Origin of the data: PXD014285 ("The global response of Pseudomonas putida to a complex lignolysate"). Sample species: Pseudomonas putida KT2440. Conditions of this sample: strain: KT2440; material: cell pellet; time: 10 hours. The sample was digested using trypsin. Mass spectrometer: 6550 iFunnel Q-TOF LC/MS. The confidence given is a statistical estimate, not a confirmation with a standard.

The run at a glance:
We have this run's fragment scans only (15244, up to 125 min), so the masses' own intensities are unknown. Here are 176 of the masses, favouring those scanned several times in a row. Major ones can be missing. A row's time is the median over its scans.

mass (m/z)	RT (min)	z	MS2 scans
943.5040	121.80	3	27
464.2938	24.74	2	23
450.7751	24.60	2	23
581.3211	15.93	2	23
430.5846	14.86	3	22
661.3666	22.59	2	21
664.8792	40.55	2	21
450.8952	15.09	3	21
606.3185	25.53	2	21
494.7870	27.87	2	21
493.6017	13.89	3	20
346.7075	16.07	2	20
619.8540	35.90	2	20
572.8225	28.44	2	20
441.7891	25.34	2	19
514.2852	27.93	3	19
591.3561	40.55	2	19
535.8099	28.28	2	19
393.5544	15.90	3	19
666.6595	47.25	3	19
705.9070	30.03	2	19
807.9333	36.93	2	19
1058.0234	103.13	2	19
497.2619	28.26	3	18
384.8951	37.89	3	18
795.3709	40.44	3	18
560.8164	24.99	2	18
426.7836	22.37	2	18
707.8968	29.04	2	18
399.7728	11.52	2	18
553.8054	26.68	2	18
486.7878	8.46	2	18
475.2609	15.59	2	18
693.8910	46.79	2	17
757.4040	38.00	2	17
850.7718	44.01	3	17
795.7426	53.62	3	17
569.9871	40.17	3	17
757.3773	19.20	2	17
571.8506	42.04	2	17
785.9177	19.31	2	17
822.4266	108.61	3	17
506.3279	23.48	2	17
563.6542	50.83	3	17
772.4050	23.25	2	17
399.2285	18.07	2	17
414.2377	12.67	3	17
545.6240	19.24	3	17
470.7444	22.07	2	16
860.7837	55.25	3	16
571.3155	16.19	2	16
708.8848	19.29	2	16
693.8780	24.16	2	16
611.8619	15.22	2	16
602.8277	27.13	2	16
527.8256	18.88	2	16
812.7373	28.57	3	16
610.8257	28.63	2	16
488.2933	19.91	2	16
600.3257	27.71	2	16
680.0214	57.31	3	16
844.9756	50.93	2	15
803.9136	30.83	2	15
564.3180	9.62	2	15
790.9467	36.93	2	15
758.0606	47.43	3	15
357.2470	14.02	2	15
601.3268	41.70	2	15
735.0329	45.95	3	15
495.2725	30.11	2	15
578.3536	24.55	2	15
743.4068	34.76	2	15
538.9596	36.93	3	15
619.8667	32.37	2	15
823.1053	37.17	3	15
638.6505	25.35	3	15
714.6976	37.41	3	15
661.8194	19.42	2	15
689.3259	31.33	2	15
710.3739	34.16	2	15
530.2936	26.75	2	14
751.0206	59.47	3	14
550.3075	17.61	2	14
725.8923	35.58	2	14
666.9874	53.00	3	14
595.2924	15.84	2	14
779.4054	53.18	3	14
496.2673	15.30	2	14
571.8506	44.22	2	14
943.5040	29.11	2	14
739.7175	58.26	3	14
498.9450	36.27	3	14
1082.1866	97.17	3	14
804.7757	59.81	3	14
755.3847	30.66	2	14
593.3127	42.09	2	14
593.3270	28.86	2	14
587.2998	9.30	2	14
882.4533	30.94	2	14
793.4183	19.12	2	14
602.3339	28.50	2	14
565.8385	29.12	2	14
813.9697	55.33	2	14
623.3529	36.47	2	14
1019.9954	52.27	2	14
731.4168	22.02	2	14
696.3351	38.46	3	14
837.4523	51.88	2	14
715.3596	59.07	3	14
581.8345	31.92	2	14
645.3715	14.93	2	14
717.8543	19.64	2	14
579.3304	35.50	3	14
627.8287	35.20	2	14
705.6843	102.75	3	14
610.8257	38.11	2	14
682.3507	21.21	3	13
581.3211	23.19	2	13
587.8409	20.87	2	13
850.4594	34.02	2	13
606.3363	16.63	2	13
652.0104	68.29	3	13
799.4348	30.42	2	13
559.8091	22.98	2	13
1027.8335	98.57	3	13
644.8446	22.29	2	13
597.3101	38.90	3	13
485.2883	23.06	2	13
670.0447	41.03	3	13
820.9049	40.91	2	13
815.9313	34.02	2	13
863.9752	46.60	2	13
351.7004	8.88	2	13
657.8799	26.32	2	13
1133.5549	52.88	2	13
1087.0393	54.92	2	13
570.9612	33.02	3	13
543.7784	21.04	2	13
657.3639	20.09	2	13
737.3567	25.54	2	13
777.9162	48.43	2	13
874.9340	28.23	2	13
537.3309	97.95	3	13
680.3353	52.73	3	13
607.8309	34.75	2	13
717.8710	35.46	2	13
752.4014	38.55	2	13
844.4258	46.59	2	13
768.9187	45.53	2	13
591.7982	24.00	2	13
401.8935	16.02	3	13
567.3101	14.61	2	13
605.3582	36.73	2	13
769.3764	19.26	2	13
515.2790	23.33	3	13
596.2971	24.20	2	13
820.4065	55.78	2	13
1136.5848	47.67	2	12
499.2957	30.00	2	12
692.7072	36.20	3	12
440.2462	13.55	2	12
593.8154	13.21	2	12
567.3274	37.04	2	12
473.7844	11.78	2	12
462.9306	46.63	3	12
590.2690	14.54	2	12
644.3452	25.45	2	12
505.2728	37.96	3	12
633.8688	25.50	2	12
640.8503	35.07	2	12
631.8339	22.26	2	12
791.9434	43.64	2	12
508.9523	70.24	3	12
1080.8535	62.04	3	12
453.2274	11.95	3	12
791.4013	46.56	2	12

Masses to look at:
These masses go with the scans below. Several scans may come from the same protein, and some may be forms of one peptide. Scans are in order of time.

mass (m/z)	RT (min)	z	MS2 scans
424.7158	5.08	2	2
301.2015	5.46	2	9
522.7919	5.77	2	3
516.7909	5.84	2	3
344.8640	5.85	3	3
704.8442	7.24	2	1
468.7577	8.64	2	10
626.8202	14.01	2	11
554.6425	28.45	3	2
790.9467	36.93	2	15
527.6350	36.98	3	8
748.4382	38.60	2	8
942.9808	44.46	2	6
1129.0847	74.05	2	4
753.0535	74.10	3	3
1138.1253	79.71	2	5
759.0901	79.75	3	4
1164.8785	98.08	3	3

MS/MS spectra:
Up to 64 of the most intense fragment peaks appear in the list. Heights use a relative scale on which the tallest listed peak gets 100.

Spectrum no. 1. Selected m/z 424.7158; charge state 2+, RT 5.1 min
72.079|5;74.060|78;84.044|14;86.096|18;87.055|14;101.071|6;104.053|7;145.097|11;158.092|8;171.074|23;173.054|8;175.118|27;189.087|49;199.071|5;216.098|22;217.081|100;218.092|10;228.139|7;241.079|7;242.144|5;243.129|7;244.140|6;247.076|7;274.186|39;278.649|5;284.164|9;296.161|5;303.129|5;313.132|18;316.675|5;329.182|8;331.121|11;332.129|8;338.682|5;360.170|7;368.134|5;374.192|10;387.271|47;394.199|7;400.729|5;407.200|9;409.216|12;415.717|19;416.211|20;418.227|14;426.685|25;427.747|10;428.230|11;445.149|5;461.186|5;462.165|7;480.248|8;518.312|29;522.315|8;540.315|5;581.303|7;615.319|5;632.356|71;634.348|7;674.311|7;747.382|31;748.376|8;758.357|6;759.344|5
Labelled peaks: 217.08 b2 | 74.06 a1 | 632.36 y5 | 189.09 a2 | 387.27 y3 | 274.19 y2 | 747.38 y6 | 518.31 y4 | 175.12 y1 | 416.21 precursor-17^2+ | 415.72 precursor-18^2+ | 86.10 Imm-L/I | 87.06 Imm-N | 331.12 b3 | 374.19 y6^2+ | 158.09 y1-17 | 462.17 b4 | 674.31 b6 | 104.05 Imm-M | 72.08 Imm-V | 303.13 a3 | 199.07 b2-18 | 615.32 y5-17
Best hit: TDNMIVR
Reliability: 99%
Other possibilities: none

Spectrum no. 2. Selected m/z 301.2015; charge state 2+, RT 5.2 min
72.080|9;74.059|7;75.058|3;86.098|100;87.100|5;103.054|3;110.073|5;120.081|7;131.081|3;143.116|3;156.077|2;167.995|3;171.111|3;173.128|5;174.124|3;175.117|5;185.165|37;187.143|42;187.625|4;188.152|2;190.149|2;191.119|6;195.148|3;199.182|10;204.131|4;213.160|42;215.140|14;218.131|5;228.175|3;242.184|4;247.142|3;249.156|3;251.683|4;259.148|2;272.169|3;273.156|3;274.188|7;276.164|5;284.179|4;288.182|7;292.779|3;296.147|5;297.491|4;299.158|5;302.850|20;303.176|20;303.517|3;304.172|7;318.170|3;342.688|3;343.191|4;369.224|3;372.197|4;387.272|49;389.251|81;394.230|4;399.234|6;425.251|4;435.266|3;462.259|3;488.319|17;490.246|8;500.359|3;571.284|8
Labelled peaks: none
Best hit: unassigned

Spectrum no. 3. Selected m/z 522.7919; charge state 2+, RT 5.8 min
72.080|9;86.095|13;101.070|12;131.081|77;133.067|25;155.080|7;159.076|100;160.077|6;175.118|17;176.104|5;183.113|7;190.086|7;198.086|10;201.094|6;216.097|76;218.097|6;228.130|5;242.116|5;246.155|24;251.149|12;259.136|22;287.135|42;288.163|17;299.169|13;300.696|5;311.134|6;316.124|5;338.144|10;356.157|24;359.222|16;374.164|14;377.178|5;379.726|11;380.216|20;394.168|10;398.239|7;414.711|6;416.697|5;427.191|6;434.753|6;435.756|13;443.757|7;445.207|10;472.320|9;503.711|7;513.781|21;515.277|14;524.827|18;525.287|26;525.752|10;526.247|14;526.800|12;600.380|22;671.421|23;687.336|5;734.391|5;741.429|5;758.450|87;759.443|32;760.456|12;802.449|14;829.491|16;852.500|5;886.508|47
Labelled peaks: 159.08 b2 | 758.45 y7 | 131.08 a2 | 216.10 b3 | 886.51 y9 | 287.14 b4 | 246.16 y2 | 356.16 b5-18 | 671.42 y6 | 600.38 y5 | 513.78 precursor-18^2+ | 175.12 y1 | 829.49 y8 | 374.16 b5 | 86.10 Imm-L/I | 101.07 Imm-Q | 379.73 y7^2+ | 198.09 b3-18 | 445.21 b6 | 472.32 y4 | 443.76 y9^2+ | 427.19 b6-18 | 160.08 b2 13C | 434.75 y9-18^2+ | 300.70 y5^2+ | 741.43 y7-17
Best hit: SAGASAQLIAR
Reliability: 99%
Other possibilities: none

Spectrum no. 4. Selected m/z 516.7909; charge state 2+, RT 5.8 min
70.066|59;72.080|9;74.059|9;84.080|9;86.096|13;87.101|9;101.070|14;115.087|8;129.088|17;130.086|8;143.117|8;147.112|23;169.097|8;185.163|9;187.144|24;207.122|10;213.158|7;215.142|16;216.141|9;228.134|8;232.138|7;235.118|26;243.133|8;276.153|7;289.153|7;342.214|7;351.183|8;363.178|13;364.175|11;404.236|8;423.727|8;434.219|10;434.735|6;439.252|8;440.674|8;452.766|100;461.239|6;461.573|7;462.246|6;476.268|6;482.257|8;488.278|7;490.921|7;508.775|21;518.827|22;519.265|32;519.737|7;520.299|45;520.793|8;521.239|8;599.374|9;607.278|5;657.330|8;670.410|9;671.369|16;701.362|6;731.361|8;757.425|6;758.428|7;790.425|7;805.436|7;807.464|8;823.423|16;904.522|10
Labelled peaks: 452.77 y8^2+ | 70.07 Imm-P | 147.11 y1 | 101.07 a2 | 363.18 b4 | 86.10 Imm-L/I | 904.52 y8 | 434.22 b5 | 670.41 y6 | 599.37 y5 | 84.08 Imm-K-17 | 404.24 y7^2+ | 130.09 y1-17 | 807.46 y7 | 488.28 y9^2+ | 276.15 y2 | 757.43 b8 | 434.74 b9-18^2+
Best hit: GAPHAPLIEK
Reliability: 65%
Other possibilities: GAPHAPLLEK (30%)
The I/L forms fit the peaks equally well.

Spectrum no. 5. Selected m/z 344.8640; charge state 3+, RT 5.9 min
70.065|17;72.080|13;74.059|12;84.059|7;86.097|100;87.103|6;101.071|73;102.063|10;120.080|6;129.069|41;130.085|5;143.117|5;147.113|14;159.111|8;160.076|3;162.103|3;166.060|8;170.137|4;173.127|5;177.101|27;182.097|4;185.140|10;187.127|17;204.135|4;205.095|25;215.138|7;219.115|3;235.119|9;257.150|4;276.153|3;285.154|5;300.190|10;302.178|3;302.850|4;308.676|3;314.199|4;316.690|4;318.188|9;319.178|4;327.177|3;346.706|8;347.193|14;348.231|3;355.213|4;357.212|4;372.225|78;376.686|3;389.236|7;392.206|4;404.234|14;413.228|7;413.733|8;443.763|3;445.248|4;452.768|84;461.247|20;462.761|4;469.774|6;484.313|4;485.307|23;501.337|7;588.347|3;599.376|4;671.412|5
Labelled peaks: 86.10 Imm-L/I | 452.77 y8^2+ | 101.07 a2 | 70.07 Imm-P | 404.23 y7^2+ | 147.11 y1 | 74.06 y1^2+ | 300.19 y5^2+ | 235.12 internal PH | 389.24 y3 | 130.09 y1-17 | 484.31 y4-18 | 599.38 y5 | 443.76 y8-18^2+ | 302.18 y8^3+ | 276.15 y2
Best hit: GAPHAPLIEK
Reliability: 65%
Other possibilities: GAPHAPLLEK (30%)
The I/L forms fit the peaks equally well.

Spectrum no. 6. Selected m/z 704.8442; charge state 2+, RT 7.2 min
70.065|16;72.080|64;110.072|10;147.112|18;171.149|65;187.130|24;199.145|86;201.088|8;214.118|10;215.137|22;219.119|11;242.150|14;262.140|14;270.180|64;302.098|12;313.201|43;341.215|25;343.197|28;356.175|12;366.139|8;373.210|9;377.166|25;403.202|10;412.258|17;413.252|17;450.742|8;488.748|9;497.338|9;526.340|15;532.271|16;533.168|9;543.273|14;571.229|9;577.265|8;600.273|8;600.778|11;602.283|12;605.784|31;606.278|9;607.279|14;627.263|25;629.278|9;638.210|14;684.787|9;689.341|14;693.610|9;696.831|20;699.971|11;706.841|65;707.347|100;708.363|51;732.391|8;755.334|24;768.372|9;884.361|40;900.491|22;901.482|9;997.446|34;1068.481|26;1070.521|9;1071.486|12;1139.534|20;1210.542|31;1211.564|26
Labelled peaks: 199.15 b2 | 171.15 a2 | 270.18 b3 | 72.08 Imm-V | 884.36 y7 | 997.45 y8 | 605.78 y11^2+ | 1210.54 y11 | 1068.48 y9 | 341.22 b4 | 377.17 y3 | 627.26 y5 | 755.33 y6 | 1139.53 y10 | 147.11 y1 | 412.26 b5 | 262.14 y2 | 242.15 internal VAA | 214.12 internal AAA
Best hit: VVAAAIEQSYDDK
Reliability: 99%
Other possibilities: none

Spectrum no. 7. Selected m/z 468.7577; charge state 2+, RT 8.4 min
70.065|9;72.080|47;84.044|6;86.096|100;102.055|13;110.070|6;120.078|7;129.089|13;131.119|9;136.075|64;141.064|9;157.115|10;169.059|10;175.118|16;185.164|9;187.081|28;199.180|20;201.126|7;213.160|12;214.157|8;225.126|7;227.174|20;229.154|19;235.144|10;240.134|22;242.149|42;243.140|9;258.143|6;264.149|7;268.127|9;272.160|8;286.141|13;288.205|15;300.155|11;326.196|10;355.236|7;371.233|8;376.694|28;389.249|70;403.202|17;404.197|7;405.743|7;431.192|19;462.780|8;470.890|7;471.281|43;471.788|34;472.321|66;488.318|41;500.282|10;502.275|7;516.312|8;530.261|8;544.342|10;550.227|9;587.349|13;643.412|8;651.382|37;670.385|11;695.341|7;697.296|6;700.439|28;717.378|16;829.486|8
Labelled peaks: 86.10 Imm-L/I | 389.25 y3 | 136.08 Imm-Y | 72.08 Imm-V | 488.32 y4 | 651.38 y5 | 431.19 b4-18 | 175.12 y1 | 288.21 y2 | 102.06 a1 | 286.14 b3 | 326.20 y5^2+ | 169.06 b2-18 | 268.13 b3-18 | 530.26 b5-18 | 84.04 Imm-E-18 | 258.14 a3
Best hit: EGVYVTLR
Reliability: 99%
Other possibilities: none

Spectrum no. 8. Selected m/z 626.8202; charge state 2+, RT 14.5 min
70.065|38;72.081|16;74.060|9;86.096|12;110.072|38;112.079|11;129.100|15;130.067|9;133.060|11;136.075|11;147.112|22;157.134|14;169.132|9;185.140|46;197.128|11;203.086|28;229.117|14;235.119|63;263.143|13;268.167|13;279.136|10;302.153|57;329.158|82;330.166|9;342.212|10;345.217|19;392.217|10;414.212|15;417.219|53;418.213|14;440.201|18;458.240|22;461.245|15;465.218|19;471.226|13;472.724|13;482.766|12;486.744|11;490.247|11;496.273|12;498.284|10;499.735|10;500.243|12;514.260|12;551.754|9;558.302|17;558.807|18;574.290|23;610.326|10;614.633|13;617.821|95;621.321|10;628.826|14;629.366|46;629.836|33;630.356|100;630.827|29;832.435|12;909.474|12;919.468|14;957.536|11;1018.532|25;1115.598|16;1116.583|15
Labelled peaks: 617.82 precursor-18^2+ | 235.12 b2 | 302.15 internal GFP | 70.07 Imm-P | 110.07 Imm-H | 1018.53 y9 | 147.11 y1 | 345.22 y3 | 558.81 y10^2+ 13C | 558.30 y10^2+ | 72.08 Imm-V | 1115.60 y10 | 919.47 y8 | 832.44 y7 | 74.06 Imm-T
Best hit: HPVSPWGFPTK
Reliability: 99%
Other possibilities: none

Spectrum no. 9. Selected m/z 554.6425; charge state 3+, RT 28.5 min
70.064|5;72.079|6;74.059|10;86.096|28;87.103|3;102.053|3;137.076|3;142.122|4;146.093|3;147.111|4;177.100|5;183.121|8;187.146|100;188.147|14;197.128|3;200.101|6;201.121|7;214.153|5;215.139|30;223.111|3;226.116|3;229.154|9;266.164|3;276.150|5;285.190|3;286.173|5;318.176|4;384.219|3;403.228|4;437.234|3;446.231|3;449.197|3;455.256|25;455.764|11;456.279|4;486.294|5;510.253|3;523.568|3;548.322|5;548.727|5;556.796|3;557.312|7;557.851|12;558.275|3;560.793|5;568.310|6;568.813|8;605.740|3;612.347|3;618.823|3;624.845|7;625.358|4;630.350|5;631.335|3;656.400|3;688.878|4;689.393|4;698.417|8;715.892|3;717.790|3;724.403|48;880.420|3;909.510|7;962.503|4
Labelled peaks: 187.15 a2 | 724.40 y13^2+ | 215.14 b2 | 86.10 Imm-L/I | 74.06 y1^2+ | 568.81 y10^2+ 13C | 624.85 y11^2+ | 72.08 Imm-V | 568.31 y10^2+ | 200.10 internal AQ | 276.15 y2 | 486.29 y4 | 70.06 Imm-P | 286.17 b3 | 688.88 y12^2+ | 147.11 y1 | 197.13 b2-18 | 715.89 y13-17^2+ | 656.40 y6 | 102.05 Imm-E | 510.25 y9-17^2+
Best hit: TIAQLVENHGLPIEK
Reliability: 99%
Other possibilities: none

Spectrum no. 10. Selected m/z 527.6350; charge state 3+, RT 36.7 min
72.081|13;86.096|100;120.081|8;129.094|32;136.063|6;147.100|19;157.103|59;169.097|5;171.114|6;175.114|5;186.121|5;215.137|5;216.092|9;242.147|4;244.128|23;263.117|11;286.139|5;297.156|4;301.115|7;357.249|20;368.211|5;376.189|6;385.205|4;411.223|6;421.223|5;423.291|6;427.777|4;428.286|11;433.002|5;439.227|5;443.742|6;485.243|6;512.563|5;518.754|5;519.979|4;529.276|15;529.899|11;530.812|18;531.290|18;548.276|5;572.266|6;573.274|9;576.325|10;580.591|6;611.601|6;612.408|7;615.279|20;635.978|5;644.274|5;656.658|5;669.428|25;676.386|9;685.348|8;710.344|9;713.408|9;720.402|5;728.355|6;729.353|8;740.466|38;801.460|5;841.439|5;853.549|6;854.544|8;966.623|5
Labelled peaks: 86.10 Imm-L/I | 740.47 y8 | 669.43 y7 | 244.13 b3 | 357.25 y3 | 72.08 Imm-V | 428.29 y4 | 710.34 b8-18 | 612.41 y6 | 301.12 internal GDQ | 853.55 y9 | 728.36 b8 | 841.44 b9 | 169.10 internal AP | 966.62 y10 | 242.15 internal QL | 297.16 b4-18
Best hit: GVSAGDQLIAGALAPIK
Reliability: 99%
Other possibilities: none

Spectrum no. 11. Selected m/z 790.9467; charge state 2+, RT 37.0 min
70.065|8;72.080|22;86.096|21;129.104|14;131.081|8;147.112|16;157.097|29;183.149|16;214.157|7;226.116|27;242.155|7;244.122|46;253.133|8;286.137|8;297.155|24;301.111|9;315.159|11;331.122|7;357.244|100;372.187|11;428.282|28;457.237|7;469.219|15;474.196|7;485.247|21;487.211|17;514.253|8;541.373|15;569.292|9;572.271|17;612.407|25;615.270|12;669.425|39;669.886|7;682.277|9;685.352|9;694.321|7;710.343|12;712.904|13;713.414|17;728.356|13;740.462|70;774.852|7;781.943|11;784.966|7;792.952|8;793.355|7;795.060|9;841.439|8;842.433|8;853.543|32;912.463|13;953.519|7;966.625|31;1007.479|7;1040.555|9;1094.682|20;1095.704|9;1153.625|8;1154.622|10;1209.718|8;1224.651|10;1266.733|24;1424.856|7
The same neutral mass as scan 10, in a different charge state and at about the same time. Recurring here: scan 10's b9, y3, y4, y6, y7, y8, y9 and y10.
Labelled peaks: 357.24 y3 | 740.46 y8 | 669.43 y7 | 853.54 y9 | 966.63 y10 | 157.10 b2 | 428.28 y4 | 226.12 b3-18 | 612.41 y6 | 297.16 b4-18 | 1266.73 y13 | 72.08 Imm-V | 86.10 Imm-L/I | 1094.68 y11 | 487.21 b6 | 147.11 y1 | 541.37 y5 | 129.10 a2 | 912.46 b10 | 728.36 b8 | 712.90 y15^2+ | 615.27 b7 | 710.34 b8-18 | 781.94 precursor-18^2+ | 315.16 b4 | 372.19 b5 | 1224.65 b14 | 1154.62 b13 13C | 301.11 internal GDQ | 70.07 Imm-P | 1153.63 b13 | 841.44 b9 | 1209.72 y12 | 331.12 internal SAGD
Best hit: GVSAGDQLIAGALAPIK
Reliability: 99%
Other possibilities: none

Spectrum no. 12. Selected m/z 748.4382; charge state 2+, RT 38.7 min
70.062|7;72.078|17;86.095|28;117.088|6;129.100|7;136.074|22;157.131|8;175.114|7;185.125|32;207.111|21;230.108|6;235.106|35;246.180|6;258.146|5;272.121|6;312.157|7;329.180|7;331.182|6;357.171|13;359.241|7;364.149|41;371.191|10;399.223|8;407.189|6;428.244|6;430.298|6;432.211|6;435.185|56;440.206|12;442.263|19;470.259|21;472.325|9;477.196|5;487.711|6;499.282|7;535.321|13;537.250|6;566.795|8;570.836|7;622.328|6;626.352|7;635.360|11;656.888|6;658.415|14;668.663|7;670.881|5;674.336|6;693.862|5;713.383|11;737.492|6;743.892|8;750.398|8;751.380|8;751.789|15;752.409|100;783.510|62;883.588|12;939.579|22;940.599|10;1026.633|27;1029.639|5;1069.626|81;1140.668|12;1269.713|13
Labelled peaks: 783.51 y7 | 86.10 Imm-L/I | 1026.63 y10 | 470.26 b5 | 713.38 b8 | 371.19 b4 | 472.33 y4 | 359.24 y3
Best hit: LAADVSGVPTIILAR
Reliability: 90%
Other possibilities: none

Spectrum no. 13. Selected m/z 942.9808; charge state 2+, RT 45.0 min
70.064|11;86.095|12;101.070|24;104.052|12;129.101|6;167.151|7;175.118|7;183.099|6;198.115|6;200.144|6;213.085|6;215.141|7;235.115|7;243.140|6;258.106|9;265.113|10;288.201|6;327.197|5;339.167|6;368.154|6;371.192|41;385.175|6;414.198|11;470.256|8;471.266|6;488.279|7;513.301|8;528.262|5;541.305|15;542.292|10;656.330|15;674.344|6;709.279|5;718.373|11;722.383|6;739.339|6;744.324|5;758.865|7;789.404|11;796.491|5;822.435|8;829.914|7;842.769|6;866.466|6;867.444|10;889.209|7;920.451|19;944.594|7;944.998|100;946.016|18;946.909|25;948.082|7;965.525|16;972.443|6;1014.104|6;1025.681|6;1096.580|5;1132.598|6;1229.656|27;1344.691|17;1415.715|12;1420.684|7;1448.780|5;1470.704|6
Labelled peaks: 371.19 b3 | 1229.66 y11 | 101.07 Imm-Q | 920.45 y8 | 1344.69 y12 | 965.53 b9 | 541.31 b5 | 656.33 b6 | 86.10 Imm-L/I | 104.05 Imm-M | 1415.72 y13 | 70.06 Imm-P | 414.20 internal QVAD | 789.40 y7 | 718.37 y6 | 513.30 a5 | 470.26 b4 | 488.28 y4 | 215.14 a2 | 175.12 y1 | 866.47 b8 | 288.20 y2 | 1132.60 y10 | 1096.58 b10
Best hit: LEQVADPLVMATEAELR
Reliability: 99%
Other possibilities: none

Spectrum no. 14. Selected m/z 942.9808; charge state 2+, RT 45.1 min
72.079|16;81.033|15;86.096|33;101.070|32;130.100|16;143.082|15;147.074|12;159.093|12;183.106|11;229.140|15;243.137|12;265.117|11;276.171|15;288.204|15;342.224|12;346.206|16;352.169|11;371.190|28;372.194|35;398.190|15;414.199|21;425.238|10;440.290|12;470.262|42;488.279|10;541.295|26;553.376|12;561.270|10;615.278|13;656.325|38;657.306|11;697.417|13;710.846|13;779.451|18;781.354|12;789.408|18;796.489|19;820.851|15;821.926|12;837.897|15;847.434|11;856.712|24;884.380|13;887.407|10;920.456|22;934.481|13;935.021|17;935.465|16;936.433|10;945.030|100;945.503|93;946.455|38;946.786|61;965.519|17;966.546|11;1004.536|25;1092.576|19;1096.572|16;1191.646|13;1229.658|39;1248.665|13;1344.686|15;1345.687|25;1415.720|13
The same precursor as scan 13 and at about the same time. Shared peaks include that scan's b10, y2, y4, y7, y8, y11, y12 and y13.
Labelled peaks: 470.26 b4 | 1229.66 y11 | 656.33 b6 | 86.10 Imm-L/I | 101.07 Imm-Q | 371.19 b3 | 541.30 b5 | 920.46 y8 | 414.20 internal QVAD | 789.41 y7 | 965.52 b9 | 1096.57 b10 | 72.08 Imm-V | 288.20 y2 | 1344.69 y12 | 1415.72 y13 | 934.48 precursor-17^2+ | 821.93 y15^2+ | 243.14 b2 | 425.24 internal DPLV | 488.28 y4
Best hit: LEQVADPLVMATEAELR
Reliability: 99%
Other possibilities: none

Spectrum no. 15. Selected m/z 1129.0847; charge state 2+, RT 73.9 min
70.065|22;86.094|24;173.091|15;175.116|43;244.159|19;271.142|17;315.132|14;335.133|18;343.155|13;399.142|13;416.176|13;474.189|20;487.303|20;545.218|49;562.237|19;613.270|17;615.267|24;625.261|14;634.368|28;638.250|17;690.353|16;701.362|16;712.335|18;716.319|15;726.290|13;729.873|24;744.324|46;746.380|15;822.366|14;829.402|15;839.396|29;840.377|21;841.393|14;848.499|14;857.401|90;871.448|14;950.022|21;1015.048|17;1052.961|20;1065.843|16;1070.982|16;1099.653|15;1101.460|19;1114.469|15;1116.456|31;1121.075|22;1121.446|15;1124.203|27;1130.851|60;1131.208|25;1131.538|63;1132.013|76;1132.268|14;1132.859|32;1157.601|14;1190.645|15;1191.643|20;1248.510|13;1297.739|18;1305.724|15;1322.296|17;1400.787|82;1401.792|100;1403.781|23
Labelled peaks: 1401.79 y12 13C | 857.40 b8 | 1400.79 y12 | 545.22 b5 | 744.32 b7 | 175.12 y1 | 839.40 b8-18 | 634.37 y5 | 86.09 Imm-L/I | 70.07 Imm-P | 840.38 b8-17 | 950.02 y17^2+ | 1191.64 y10 13C | 487.30 y4 | 474.19 b4 | 271.14 internal AQA | 716.32 a7 | 1190.65 y10 | 829.40 a8 | 848.50 y7 | 315.13 internal QDA
Best hit: TEQDAQALPLNEVLTFLQAR
Reliability: 99%
Other possibilities: none

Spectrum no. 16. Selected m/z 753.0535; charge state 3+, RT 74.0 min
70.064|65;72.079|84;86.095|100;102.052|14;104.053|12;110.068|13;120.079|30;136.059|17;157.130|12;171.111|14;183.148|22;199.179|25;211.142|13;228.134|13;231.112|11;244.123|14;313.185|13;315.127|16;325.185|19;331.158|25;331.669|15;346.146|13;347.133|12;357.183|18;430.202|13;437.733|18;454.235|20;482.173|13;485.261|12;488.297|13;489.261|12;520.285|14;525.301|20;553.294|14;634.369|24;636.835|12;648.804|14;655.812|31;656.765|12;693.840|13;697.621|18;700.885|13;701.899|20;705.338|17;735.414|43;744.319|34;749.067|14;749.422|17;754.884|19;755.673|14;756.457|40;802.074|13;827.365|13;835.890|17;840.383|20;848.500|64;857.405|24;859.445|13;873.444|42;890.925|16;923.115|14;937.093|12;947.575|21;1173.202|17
The same neutral mass as scan 15, at another charge and at about the same time. Recurring here: that scan's b7, b8, y5 and y7.
Labelled peaks: 86.10 Imm-L/I | 72.08 Imm-V | 70.06 Imm-P | 848.50 y7 | 735.41 y6 | 744.32 b7 | 120.08 Imm-F | 331.16 a3 | 634.37 y5 | 857.41 b8 | 947.58 y8 | 840.38 b8-17 | 454.24 internal PLNE | 357.18 y3-17 | 228.13 internal LN
Best hit: TEQDAQALPLNEVLTFLQAR
Reliability: 90%
Other possibilities: none

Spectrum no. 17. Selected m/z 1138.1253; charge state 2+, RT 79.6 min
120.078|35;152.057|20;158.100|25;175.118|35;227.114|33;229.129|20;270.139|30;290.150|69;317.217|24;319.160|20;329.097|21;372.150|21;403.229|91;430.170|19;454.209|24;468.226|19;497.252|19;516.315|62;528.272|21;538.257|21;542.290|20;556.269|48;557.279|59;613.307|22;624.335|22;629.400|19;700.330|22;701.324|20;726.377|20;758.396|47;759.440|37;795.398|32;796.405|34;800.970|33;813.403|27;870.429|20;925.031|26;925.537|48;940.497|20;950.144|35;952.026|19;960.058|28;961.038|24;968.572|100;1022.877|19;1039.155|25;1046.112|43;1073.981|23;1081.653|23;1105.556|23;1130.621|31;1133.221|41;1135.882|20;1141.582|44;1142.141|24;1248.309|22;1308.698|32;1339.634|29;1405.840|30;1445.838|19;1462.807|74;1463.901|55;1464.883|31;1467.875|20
Labelled peaks: 968.57 y8 | 403.23 y3 | 290.15 y2 | 516.32 y4 | 556.27 b7 | 175.12 y1 | 795.40 b10-18 | 1405.84 y12 | 960.06 y19^2+ | 813.40 b10 | 1081.65 y9 | 700.33 b9 | 538.26 b7-18 | 870.43 b11 | 1445.84 y13-17 | 629.40 y5
Best hit: DAIGAGAGSLGPLNLPLEIIIDR
Reliability: 99%
Other possibilities: none

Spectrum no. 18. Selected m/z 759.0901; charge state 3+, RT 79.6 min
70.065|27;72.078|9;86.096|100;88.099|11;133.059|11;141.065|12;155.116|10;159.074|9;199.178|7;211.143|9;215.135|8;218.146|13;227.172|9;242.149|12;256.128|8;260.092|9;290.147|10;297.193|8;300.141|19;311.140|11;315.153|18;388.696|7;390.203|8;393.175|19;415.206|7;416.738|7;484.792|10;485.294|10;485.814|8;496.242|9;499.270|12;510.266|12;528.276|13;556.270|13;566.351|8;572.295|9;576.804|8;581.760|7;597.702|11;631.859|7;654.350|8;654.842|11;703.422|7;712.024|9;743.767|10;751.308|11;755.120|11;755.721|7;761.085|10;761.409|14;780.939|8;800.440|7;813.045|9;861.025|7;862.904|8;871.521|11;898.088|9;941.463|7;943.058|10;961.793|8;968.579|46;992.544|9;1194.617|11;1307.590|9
Same neutral mass as scan 17, at another charge and at about the same time. Recurring here: scan 17's b7, y2 and y8.
Labelled peaks: 86.10 Imm-L/I | 968.58 y8 | 70.07 Imm-P | 528.28 a7 | 556.27 b7 | 242.15 internal AIG | 1194.62 b14 | 871.52 y7 | 290.15 y2 | 485.29 y8^2+ 13C | 484.79 y8^2+ | 159.07 a2 | 566.35 internal PLEII | 703.42 y12^2+
Best hit: DAIGAGAGSLGPLNLPLEIIIDR
Reliability: 90%
Other possibilities: none

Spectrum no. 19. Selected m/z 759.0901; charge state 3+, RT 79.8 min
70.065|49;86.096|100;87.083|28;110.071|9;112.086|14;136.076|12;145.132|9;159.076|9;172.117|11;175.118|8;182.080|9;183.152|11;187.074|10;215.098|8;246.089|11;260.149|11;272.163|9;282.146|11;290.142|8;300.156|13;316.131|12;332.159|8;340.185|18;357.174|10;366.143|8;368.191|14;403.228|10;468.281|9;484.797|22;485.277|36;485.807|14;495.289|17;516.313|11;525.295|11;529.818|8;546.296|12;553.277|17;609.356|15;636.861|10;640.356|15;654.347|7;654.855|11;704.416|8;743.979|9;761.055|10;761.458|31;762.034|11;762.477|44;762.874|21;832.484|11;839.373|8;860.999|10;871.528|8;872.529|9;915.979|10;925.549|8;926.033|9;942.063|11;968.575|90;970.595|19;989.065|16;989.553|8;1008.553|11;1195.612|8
The same precursor as scan 18 and at about the same time. The peaks in common include that scan's y2, y7, y8 and y8^2+.
Labelled peaks: 86.10 Imm-L/I | 968.58 y8 | 70.07 Imm-P | 484.80 y8^2+ | 340.19 internal PLE | 112.09 Imm-R-17 | 300.16 b3 | 516.31 y4 | 282.15 b3-18 | 187.07 b2 | 403.23 y3 | 357.17 b4 | 272.16 a3 | 159.08 a2 | 872.53 y7 13C | 175.12 y1 | 871.53 y7 | 290.14 y2
Best hit: DAIGAGAGSLGPLNLPLEIIIDR
Reliability: 90%
Other possibilities: none

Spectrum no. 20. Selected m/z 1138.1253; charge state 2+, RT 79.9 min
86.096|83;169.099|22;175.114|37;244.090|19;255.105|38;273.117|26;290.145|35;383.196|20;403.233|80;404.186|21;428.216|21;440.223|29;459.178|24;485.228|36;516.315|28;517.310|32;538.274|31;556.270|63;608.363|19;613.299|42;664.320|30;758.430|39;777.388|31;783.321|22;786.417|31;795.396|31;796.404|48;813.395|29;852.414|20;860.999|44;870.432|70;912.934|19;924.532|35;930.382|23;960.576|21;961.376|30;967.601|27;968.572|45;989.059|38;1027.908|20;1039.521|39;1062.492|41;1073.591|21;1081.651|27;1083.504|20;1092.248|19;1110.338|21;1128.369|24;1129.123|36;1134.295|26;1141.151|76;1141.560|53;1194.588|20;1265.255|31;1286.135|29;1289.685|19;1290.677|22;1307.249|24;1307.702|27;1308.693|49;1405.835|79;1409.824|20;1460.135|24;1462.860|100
Same precursor as scan 17 and at about the same time. The peaks in common include that scan's b10, b11, y2, y3, y4, y8, y9 and y12.
Labelled peaks: 1462.86 y13 | 86.10 Imm-L/I | 403.23 y3 | 1405.84 y12 | 870.43 b11 | 556.27 b7 | 968.57 y8 | 613.30 b8 | 758.43 y6 | 1129.12 precursor-18^2+ | 485.23 b6 | 924.53 y18^2+ | 290.15 y2 | 795.40 b10-18 | 813.40 b10 | 516.32 y4 | 1081.65 y9 | 1307.70 b15 | 273.12 y2-17 | 1290.68 b15-17 | 428.22 b5 | 852.41 b11-18 | 1194.59 b14 | 1289.69 b15-18
Best hit: DAIGAGAGSLGPLNLPLEIIIDR
Reliability: 99%
Other possibilities: none

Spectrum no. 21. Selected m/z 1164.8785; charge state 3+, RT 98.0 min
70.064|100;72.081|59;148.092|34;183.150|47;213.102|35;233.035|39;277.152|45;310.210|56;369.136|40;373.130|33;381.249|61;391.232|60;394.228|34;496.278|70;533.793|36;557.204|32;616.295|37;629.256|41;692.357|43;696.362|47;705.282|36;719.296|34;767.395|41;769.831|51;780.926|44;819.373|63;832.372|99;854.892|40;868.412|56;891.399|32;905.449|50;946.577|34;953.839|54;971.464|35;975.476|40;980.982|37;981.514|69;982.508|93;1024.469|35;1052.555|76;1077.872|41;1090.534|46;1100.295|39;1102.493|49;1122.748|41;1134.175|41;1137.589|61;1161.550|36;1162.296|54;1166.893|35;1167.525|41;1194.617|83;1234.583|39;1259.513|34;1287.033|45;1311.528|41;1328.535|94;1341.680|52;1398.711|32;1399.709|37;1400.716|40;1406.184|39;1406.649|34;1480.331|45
Labelled peaks: 70.06 Imm-P | 1328.54 b12 | 1194.62 y11 | 496.28 internal PIVAD | 981.51 y8 | 1137.59 y10 | 381.25 internal APIV | 391.23 y3 | 72.08 Imm-V | 868.41 y7 | 310.21 internal PIV | 1341.68 y12 | 1311.53 b12-17 | 1400.72 y13 13C2 | 1399.71 y13 13C | 1398.71 y13
Best hit: NPGDEGYVDYFAPIVADAEAGFGGVLNAYELMK
Reliability: 85%
Other possibilities: none

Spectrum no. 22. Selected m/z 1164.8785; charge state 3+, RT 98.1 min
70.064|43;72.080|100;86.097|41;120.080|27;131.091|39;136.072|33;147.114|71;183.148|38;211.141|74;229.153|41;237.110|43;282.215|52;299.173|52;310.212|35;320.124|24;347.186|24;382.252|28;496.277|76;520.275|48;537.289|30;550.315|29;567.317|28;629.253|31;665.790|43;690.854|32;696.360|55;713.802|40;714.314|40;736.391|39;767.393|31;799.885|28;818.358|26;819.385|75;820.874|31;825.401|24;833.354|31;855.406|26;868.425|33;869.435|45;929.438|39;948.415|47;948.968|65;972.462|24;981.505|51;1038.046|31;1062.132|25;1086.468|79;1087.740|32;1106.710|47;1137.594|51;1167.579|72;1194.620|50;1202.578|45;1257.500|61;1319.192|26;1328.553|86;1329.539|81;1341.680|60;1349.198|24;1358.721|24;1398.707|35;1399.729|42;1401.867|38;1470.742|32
The same precursor as scan 21 and at about the same time. The peaks in common include that scan's b12, y7, y8, y10, y11, y12 and y13.
Labelled peaks: 72.08 Imm-V | 1328.55 b12 | 496.28 internal PIVAD | 147.11 y1 | 1257.50 b11 | 1341.68 y12 | 299.17 internal LNA | 1137.59 y10 | 981.51 y8 | 1194.62 y11 | 520.28 y4 | 70.06 Imm-P | 86.10 Imm-L/I | 310.21 internal PIV | 1398.71 y13 | 868.43 y7 | 690.85 y13-18^2+ | 799.89 y15^2+ | 120.08 Imm-F
Best hit: NPGDEGYVDYFAPIVADAEAGFGGVLNAYELMK
Reliability: 85%
Other possibilities: none

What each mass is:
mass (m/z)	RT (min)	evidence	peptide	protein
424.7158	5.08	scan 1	TDNMIVR	rplB
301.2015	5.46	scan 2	no label	-
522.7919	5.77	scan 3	SAGASAQLIAR	rplB
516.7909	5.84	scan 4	GAPHAPLIEK (I or L uncertain)	rplB
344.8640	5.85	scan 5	GAPHAPLIEK (I or L uncertain)	rplB
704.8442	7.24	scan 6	VVAAAIEQSYDDK	proS
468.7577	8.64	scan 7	EGVYVTLR	rplB
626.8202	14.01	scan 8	HPVSPWGFPTK	rplB
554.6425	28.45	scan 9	TIAQLVENHGLPIEK	proS
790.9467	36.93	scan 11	GVSAGDQLIAGALAPIK	rplB
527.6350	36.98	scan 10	GVSAGDQLIAGALAPIK	rplB
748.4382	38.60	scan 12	LAADVSGVPTIILAR	aceA
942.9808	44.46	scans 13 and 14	LEQVADPLVMATEAELR	proS
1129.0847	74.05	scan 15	TEQDAQALPLNEVLTFLQAR	proS
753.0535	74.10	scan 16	TEQDAQALPLNEVLTFLQAR	proS
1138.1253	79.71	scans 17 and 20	DAIGAGAGSLGPLNLPLEIIIDR	proS
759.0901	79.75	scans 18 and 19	DAIGAGAGSLGPLNLPLEIIIDR	proS
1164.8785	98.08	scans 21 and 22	NPGDEGYVDYFAPIVADAEAGFGGVLNAYELMK	-

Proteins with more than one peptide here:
- Scans 1, 3, 4, 5, 7, 8, 10 and 11: 6 peptides of Large ribosomal subunit protein uL2 (rplB, Q88QN2). These scans cover residues 27-36, 110-126, 158-176, 245-255 and 265-271 of its 274 residues.
- Scans 6, 9, 13, 14, 15, 16, 17, 18, 19 and 20: 5 peptides of Proline--tRNA ligase (proS, Q88NK2). These scans cover residues 262-276, 310-349, 449-461 and 549-568 of its 571 residues.